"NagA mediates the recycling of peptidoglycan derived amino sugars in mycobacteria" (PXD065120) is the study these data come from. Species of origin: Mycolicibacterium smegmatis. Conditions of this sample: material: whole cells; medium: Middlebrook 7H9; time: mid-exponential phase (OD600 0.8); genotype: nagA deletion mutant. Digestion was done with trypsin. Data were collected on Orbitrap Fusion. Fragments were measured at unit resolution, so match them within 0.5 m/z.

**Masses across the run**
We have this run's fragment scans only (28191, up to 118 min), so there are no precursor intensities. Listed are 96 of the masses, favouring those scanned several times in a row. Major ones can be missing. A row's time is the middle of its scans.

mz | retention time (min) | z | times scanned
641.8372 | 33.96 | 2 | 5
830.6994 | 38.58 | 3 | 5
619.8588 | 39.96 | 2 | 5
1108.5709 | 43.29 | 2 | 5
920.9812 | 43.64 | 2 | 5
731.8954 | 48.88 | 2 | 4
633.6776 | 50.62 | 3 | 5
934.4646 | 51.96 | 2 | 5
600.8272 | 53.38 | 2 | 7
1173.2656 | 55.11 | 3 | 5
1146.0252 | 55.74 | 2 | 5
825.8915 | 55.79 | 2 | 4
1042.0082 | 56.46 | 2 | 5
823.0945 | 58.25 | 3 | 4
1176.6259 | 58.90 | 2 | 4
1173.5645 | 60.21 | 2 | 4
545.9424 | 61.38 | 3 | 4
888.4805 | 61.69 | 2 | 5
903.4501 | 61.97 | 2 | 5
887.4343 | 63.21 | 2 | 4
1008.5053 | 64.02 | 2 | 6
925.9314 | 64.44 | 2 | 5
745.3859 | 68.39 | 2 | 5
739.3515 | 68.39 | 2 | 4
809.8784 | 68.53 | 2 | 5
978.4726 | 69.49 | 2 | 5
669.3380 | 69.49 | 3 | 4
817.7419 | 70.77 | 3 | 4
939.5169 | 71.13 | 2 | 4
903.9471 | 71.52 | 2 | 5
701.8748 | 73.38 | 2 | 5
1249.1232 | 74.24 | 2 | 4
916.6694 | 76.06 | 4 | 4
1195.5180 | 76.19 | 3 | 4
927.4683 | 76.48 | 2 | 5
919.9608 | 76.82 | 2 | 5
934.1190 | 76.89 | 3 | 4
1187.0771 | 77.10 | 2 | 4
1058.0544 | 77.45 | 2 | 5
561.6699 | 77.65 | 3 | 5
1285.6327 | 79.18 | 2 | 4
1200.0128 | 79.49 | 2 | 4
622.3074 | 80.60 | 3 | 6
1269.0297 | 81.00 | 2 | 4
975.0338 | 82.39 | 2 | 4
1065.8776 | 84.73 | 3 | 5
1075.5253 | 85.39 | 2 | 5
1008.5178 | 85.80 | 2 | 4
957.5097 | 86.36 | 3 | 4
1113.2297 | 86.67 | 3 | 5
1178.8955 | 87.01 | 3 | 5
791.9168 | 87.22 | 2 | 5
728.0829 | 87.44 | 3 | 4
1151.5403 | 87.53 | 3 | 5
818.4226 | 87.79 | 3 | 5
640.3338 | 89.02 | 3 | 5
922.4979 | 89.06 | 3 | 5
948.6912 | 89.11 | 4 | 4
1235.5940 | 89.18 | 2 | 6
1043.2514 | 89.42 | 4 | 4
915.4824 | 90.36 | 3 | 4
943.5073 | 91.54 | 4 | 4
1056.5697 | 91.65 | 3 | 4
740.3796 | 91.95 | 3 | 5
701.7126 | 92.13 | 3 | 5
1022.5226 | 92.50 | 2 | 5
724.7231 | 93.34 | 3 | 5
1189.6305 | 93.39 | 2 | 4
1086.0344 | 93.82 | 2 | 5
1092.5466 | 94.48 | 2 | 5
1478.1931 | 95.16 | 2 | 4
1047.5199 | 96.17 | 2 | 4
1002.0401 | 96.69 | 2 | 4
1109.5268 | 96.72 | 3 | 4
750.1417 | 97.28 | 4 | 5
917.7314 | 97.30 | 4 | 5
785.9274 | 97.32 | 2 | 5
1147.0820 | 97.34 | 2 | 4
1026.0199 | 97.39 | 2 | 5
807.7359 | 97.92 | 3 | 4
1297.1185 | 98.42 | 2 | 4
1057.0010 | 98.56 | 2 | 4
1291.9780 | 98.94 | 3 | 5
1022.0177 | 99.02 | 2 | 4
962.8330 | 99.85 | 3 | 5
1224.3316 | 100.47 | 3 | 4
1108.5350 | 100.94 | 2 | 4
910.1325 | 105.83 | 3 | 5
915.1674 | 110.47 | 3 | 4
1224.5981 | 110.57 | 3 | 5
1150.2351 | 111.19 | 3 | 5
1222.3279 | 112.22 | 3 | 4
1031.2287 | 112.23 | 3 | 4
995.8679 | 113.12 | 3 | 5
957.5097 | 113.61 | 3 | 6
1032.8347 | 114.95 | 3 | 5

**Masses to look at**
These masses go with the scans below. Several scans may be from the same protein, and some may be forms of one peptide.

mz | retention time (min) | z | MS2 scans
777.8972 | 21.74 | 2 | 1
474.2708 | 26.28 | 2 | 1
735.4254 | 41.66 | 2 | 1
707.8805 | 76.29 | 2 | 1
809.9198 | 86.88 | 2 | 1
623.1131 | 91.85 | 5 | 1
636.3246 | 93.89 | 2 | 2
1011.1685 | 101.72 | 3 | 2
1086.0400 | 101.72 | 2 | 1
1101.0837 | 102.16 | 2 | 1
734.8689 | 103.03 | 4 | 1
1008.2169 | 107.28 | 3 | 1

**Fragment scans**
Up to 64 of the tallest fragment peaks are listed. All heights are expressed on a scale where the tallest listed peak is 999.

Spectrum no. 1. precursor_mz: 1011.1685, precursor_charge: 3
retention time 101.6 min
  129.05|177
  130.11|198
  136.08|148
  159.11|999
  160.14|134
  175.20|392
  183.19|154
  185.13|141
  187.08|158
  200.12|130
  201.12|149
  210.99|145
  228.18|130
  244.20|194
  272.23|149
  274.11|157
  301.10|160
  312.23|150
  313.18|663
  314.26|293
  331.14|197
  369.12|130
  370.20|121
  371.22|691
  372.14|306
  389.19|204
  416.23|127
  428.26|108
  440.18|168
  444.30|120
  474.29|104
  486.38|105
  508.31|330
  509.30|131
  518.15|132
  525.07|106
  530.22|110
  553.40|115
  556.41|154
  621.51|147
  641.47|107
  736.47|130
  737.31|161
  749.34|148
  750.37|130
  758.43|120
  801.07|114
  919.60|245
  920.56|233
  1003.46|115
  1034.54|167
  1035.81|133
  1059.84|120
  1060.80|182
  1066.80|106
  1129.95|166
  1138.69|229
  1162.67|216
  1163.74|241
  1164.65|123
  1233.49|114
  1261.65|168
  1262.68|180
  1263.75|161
Fragment ions: 175.20 = y1 +R | 274.11 = y2 +V | 371.22 = y3 +P | 508.31 = y4 +H | 621.51 = y5 +L | 749.34 = y6 +Q | 919.60 = y8 +GL | 1034.54 = y9 +D | 1162.67 = y10 +Q | 1261.65 = y11 +V | 736.47 = y13 2+ +PI | 801.07 = y14 2+ +E | 1059.84 = y19 2+ | 331.14 = b3 +GSW | 444.30 = b4 +I | 758.43 = b7 +GWA | 1262.68 = b24 2+ | 313.18 = b3-H2O | 416.23 = a4 | 159.11 = W immonium | 509.30 = y4 iso1
Proposed sequence: GSWIGWAGVADSDEEPIVQDGLQLHPVR
Reliability: confident
Protein: Trehalose-6-phosphate synthase (otsA, A0R4M9)

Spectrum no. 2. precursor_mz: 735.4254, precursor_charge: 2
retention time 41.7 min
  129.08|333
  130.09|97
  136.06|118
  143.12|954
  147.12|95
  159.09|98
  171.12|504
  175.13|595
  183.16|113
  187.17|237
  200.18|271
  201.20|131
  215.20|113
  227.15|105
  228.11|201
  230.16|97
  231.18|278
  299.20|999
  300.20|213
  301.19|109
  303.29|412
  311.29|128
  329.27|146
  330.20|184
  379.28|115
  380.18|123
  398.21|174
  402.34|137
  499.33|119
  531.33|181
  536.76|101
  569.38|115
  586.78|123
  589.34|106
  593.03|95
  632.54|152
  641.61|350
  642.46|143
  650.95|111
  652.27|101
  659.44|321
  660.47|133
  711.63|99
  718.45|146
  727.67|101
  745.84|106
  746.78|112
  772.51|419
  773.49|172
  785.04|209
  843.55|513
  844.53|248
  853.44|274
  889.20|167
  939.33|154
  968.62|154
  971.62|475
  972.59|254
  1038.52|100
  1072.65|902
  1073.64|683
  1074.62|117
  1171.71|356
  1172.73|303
Fragment ions: 175.13 = y1 +R | 303.29 = y2 +K | 402.34 = y3 +V | 531.33 = y4 +E | 659.44 = y5 +Q | 772.51 = y6 +I | 843.55 = y7 +A | 971.62 = y8 +Q | 1072.65 = y9 +T | 1171.71 = y10 +V | 171.12 = b2 +GI | 299.20 = b3 +Q | 398.21 = b4 +V | 499.33 = b5 +T | 380.18 = b4-H2O | 143.12 = a2 | 660.47 = y5 iso1 | 773.49 = y6 iso1 | 844.53 = y7 iso1 | 972.59 = y8 iso1 | 1073.64 = y9 iso1 | 1172.73 = y10 iso1
Proposed sequence: GIQVTQAIQEVKR
Reliability: confident
Protein: succinate dehydrogenase (sdhB, I7G4J1)

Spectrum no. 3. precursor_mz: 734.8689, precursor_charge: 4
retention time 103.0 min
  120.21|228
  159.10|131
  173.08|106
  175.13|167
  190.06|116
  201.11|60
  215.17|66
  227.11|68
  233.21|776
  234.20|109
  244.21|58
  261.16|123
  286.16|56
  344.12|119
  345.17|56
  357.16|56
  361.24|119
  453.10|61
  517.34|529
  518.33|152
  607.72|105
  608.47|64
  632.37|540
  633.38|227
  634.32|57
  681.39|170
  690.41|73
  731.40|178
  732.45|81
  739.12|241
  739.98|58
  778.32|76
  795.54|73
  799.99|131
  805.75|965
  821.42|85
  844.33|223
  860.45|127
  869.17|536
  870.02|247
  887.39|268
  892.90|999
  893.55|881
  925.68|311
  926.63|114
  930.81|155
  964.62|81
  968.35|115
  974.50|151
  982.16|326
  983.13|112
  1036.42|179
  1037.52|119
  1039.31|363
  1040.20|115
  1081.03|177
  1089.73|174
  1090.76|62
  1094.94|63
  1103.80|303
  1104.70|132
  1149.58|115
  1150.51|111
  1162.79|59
Fragment ions: 175.13 = y1 +R | 361.24 = y2 +W | 517.34 = y4 +GV | 632.37 = y5 +D | 731.40 = y6 +V | 860.45 = y7 +E | 974.50 = y8 +N | 805.75 = y21 3+ | 930.81 = y24 3+ +IFD | 261.16 = b2 +FI | 869.17 = b15 2+ | 925.68 = b16 2+ +I | 982.16 = b17 2+ +L | 1039.31 = b18 2+ +N | 1103.80 = b19 2+ +E | 344.12 = y2-NH3 | 233.21 = a2 | 892.90 = y15 2+ or y23 3+ | 159.10 = W immonium | 518.33 = y4 iso1 | 633.38 = y5 iso1 | 732.45 = y6 iso1
Proposed sequence: FIFDSRDEAAAERLDILNEVDGVWR
Reliability: confident
Protein: succinate dehydrogenase (sdhB, I7G4J1)

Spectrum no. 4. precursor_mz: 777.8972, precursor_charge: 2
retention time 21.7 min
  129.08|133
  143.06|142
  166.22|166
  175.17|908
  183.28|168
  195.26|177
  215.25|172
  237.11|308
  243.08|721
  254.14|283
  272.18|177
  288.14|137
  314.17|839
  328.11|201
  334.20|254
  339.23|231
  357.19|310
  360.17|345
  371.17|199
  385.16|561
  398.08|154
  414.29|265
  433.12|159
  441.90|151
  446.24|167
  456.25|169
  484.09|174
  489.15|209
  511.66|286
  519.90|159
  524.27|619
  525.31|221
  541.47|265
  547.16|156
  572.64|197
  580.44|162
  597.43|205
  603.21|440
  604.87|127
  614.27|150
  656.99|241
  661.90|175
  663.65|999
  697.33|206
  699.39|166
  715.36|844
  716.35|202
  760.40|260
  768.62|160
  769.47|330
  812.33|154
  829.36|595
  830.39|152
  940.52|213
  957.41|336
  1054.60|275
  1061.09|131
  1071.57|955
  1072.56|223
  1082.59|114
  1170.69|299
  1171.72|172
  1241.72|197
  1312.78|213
Fragment ions: 175.17 = y1 +R | 360.17 = y3 +GK | 489.15 = y4 +E | 715.36 = y6 +PE | 829.36 = y7 +N | 957.41 = y8 +Q | 1071.57 = y9 +N | 1170.69 = y10 +V | 1241.72 = y11 +A | 1312.78 = y12 +A | 656.99 = y12 2+ | 243.08 = b2 +IE | 314.17 = b3 +A | 385.16 = b4 +A | 697.33 = y6-H2O | 812.33 = y7-NH3 | 215.25 = a2 | 357.19 = a4 | 456.25 = a5 | 716.35 = y6 iso1 | 830.39 = y7 iso1 | 1072.56 = y9 iso1 | 1171.72 = y10 iso1
Proposed sequence: IEAAVNQNPEEGKR
Reliability: confident
Protein: Trehalose-6-phosphate synthase (otsA, A0R4M9)

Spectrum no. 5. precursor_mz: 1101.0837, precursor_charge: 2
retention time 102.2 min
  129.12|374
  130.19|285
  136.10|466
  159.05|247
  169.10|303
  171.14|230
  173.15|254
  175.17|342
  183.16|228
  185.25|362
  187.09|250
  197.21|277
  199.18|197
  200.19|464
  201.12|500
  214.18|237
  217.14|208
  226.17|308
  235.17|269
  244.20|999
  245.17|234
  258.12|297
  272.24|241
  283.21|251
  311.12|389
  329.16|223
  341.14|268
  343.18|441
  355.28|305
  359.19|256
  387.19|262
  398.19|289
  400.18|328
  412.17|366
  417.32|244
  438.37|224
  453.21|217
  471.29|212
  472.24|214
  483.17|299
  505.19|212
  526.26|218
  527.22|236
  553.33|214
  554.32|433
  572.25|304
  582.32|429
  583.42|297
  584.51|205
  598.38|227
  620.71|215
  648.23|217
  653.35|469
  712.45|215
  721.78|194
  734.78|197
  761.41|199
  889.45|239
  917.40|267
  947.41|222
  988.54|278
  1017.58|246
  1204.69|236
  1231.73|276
Fragment ions: 244.20 = y2 +PK | 988.54 = y8 | 1231.73 = y10 +QD | 214.18 = b3 +AAA | 400.18 = b5 +EG | 471.29 = b6 +A | 572.25 = b7 +T | 129.12 = y1-H2O | 226.17 = y2-H2O | 438.37 = y4-H2O | 453.21 = b6-H2O | 554.32 = b7-H2O | 653.35 = b8-H2O | 343.18 = b4 or y3 | 136.10 = Y immonium | 159.05 = W immonium
Proposed sequence: AAAEGATVWIQDYQLQLVPK
Reliability: fairly confident
Protein: Trehalose-6-phosphate synthase (otsA, A0R4M9)

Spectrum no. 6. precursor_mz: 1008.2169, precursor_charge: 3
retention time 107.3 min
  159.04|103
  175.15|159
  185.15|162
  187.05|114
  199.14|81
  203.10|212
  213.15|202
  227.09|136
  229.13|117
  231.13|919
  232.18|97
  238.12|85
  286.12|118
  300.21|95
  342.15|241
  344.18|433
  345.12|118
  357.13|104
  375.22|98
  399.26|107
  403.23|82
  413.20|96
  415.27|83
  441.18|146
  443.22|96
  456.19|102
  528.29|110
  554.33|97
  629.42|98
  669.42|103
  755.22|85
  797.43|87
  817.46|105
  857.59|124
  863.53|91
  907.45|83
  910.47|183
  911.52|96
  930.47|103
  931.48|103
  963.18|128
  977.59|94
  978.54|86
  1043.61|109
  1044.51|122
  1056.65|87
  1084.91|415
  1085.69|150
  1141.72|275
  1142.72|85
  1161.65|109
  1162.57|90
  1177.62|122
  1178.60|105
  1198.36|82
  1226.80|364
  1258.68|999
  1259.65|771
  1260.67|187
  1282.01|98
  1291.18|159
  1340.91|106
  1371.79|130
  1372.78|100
Fragment ions: 175.15 = y1 +R | 375.22 = y3 +LS | 1161.65 = y11 | 1258.68 = y12 +P | 1371.79 = y13 +L | 963.18 = y18 2+ | 1084.91 = y21 2+ +GAD | 1291.18 = y25 2+ | 231.13 = b2 +TE | 344.18 = b3 +I | 443.22 = b4 +V | 629.42 = b6 +EG | 213.15 = b2-H2O | 554.33 = b5-H2O | 203.10 = a2 | 415.27 = a4 | 1162.57 = y11 iso1 | 1259.65 = y12 iso1 | 1372.78 = y13 iso1
Proposed sequence: TEIVEGLLGADLVGFHLPGGAQNFLVLSR
Reliability: fairly confident
Protein: Trehalose-6-phosphate synthase (otsA, A0R4M9)

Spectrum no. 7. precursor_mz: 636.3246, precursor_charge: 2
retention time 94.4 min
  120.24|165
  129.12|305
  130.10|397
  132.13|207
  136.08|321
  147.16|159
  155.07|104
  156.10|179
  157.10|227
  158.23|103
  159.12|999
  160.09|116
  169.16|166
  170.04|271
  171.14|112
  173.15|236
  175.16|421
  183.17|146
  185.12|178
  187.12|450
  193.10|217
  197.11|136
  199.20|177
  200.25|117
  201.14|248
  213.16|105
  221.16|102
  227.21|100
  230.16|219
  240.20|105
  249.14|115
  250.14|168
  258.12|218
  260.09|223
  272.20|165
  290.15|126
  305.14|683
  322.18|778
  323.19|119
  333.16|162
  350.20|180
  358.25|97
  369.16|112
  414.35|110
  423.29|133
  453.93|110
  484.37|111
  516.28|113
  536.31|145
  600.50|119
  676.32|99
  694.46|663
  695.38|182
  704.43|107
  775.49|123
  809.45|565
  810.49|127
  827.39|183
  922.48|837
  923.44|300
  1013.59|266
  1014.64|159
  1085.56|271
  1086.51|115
Fragment ions: 175.16 = y1 +R | 423.29 = y3 +TF | 536.31 = y4 +L | 694.46 = y6 +GT | 809.45 = y7 +D | 922.48 = y8 +L | 1085.56 = y9 +Y | 350.20 = b2 +WY | 157.10 = y1-H2O | 305.14 = y2-NH3 | 322.18 = y2 or a2 | 120.24 = F immonium | 136.08 = Y immonium | 695.38 = y6 iso1 | 810.49 = y7 iso1 | 923.44 = y8 iso1 | 1086.51 = y9 iso1
Proposed sequence: WYLDGTLTFR
Reliability: confident
Protein: succinate dehydrogenase (sdhB, I7G4J1)

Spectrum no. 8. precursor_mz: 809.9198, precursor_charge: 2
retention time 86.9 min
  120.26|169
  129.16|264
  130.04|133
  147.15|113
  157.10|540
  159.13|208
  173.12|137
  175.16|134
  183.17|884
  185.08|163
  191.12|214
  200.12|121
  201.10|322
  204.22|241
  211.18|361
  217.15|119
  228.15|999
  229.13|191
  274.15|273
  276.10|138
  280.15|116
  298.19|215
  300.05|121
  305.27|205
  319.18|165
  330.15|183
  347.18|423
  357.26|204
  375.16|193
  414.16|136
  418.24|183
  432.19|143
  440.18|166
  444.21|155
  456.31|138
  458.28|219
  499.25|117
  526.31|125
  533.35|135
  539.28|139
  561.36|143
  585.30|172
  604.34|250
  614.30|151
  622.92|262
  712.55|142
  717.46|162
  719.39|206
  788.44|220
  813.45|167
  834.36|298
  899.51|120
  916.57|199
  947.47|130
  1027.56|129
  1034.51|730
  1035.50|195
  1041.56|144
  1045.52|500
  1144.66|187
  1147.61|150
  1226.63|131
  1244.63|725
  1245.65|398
Fragment ions: 147.15 = y1 +K | 204.22 = y2 +G | 319.18 = y3 +D | 432.19 = y4 +L | 561.36 = y5 +E | 719.39 = y7 +SA | 834.36 = y8 +D | 947.47 = y9 +I | 1034.51 = y10 +S | 1147.61 = y11 +I | 1244.63 = y12 +P | 622.92 = y12 2+ | 157.10 = b2 +VG | 228.15 = b3 +A | 375.16 = b4 +F | 585.30 = b6 +PI | 614.30 = y6-H2O | 1226.63 = y12-H2O | 357.26 = b4-H2O | 200.12 = a3 | 347.18 = a4 | 444.21 = a5 | 129.16 = a2 or y1-H2O | 1035.50 = y10 iso1 | 1245.65 = y12 iso1
Proposed sequence: VGAFPISIDSAELDGK
Reliability: confident
Protein: Trehalose-6-phosphate synthase (otsA, A0R4M9)

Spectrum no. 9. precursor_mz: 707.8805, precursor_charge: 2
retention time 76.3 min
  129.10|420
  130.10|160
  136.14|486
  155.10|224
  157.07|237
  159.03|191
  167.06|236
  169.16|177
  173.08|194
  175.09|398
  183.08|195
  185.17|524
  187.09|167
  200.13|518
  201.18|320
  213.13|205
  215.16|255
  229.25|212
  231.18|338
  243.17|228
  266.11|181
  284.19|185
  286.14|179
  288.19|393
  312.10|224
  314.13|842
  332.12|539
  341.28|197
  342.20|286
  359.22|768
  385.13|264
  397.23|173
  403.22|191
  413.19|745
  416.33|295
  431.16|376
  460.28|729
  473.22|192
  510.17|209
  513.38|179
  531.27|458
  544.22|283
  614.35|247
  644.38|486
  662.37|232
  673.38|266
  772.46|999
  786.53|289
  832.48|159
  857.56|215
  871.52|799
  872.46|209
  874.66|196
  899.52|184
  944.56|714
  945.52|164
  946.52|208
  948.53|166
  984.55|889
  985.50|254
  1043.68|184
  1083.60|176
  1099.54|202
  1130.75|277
Fragment ions: 175.09 = y1 +R | 359.22 = y3 +PS | 460.28 = y4 +T | 531.27 = y5 +A | 644.38 = y6 +L | 772.46 = y7 +Q | 871.52 = y8 +V | 984.55 = y9 +L | 1083.60 = y10 +V | 231.18 = b2 +DD | 332.12 = b3 +T | 431.16 = b4 +V | 544.22 = b5 +L | 157.07 = y1-H2O | 342.20 = y3-NH3 | 213.13 = b2-H2O | 314.13 = b3-H2O | 413.19 = b4-H2O | 403.22 = a4 | 872.46 = y8 iso1 | 985.50 = y9 iso1
Proposed sequence: DDTVLVQLATPSR
Reliability: confident
Protein: Trehalose-6-phosphate synthase (otsA, A0R4M9)

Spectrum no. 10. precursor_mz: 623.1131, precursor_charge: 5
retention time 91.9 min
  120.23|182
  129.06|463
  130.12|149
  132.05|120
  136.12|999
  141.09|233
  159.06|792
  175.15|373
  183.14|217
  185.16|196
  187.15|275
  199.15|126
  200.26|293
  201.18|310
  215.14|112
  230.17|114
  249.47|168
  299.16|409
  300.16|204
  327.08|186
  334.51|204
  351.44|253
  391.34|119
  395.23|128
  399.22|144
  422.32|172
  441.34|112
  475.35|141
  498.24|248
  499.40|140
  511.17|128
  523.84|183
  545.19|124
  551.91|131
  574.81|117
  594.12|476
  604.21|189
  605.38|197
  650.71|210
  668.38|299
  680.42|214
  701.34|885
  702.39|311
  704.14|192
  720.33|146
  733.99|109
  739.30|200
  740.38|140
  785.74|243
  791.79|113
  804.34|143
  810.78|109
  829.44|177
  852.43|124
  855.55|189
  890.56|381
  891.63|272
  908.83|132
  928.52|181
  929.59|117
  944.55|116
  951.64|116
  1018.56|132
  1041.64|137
Fragment ions: 175.15 = y1 +R | 475.35 = y3 +YH | 604.21 = y4 +E | 701.34 = y5 +P | 829.44 = y6 +K | 928.52 = y7 +V | 1041.64 = y8 +I | 785.74 = y12 2+ | 890.56 = y14 2+ +PL | 594.12 = y14 3+ | 327.08 = b2 +YY | 299.16 = a2 | 120.23 = F immonium | 136.12 = Y immonium | 159.06 = W immonium | 702.39 = y5 iso1 | 929.59 = y7 iso1
Proposed sequence: YYEGFSNATLWPLYHDLIVKPEYHR
Reliability: fairly confident
Protein: Trehalose-6-phosphate synthase (otsA, A0R4M9)

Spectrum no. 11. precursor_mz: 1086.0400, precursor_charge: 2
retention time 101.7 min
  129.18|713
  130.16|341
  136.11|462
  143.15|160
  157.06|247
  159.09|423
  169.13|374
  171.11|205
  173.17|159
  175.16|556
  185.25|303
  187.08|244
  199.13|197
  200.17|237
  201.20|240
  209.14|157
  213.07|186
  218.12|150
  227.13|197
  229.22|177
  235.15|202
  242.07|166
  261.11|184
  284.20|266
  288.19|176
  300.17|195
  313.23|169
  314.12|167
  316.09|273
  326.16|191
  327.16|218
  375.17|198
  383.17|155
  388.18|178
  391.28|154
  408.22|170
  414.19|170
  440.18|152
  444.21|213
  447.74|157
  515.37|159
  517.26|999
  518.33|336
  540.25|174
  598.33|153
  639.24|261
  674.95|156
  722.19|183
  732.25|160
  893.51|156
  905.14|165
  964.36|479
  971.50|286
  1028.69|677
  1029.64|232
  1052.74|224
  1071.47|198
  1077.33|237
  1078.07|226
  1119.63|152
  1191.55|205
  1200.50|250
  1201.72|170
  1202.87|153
Fragment ions: 175.16 = y1 +R | 517.26 = y4 +GVW | 1200.50 = y10 | 964.36 = y17 2+ | 1028.69 = y18 2+ +E | 316.09 = b3 +DEA | 971.50 = b9 | 157.06 = y1-H2O | 227.13 = b2-H2O | 440.18 = b5-H2O | 288.19 = a3 | 1077.33 = prec-H2O 2+ | 159.09 = W immonium | 518.33 = y4 iso1
Proposed sequence: DEAAAERLDILNEVDGVWR
Reliability: fairly confident
Protein: succinate dehydrogenase (sdhB, I7G4J1)

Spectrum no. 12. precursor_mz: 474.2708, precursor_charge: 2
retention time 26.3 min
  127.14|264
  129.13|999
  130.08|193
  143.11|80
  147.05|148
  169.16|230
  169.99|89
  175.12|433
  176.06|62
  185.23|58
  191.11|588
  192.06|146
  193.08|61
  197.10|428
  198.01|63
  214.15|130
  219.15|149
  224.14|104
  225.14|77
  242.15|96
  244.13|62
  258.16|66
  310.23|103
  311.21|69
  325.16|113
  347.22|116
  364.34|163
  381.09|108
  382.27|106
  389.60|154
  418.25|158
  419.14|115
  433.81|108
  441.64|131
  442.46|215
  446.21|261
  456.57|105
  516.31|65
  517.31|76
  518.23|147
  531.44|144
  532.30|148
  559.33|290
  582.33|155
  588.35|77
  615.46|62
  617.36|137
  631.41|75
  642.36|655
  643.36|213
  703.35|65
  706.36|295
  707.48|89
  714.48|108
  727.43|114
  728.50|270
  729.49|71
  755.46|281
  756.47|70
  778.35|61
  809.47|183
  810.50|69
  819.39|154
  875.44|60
Fragment ions: 175.12 = y1 +R | 446.21 = y4 +GVD | 706.36 = y6 +M[+15.9949]L | 819.39 = y7 +I | 242.15 = b2 +KI | 224.14 = b2-H2O | 755.46 = b7-H2O | 214.15 = a2 | 559.33 = y5 or b5 | 707.48 = y6 iso1
Proposed sequence: KIM[+15.9949]LGVDR
Reliability: confident
Protein: Trehalose-6-phosphate synthase (otsA, A0R4M9)

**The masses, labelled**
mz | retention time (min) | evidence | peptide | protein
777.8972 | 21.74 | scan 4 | IEAAVNQNPEEGKR | otsA
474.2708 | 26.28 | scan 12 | KIM[+15.9949]LGVDR | otsA
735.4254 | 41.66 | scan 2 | GIQVTQAIQEVKR | sdhB
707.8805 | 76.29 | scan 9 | DDTVLVQLATPSR | otsA
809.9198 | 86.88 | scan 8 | VGAFPISIDSAELDGK | otsA
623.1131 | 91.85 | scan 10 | YYEGFSNATLWPLYHDLIVKPEYHR | otsA
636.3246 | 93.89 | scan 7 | WYLDGTLTFR | sdhB
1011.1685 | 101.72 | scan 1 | GSWIGWAGVADSDEEPIVQDGLQLHPVR | otsA
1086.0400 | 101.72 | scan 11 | DEAAAERLDILNEVDGVWR | sdhB
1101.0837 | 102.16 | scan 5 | AAAEGATVWIQDYQLQLVPK | otsA
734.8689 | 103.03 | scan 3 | FIFDSRDEAAAERLDILNEVDGVWR | sdhB
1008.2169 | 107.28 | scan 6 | TEIVEGLLGADLVGFHLPGGAQNFLVLSR | otsA

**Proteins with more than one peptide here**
- Scans 1, 4, 5, 6, 8, 9, 10 and 12: 8 peptides of Trehalose-6-phosphate synthase (otsA, A0R4M9). These scans cover residues 57-84, 93-117, 137-156, 188-216, 246-261, 283-290, 316-328 and 439-452 of its 503 residues.
- Scans 2, 3, 7 and 11: 4 peptides of succinate dehydrogenase (sdhB, I7G4J1). These scans cover residues 65-74, 205-229 and 243-255 of its 261 residues.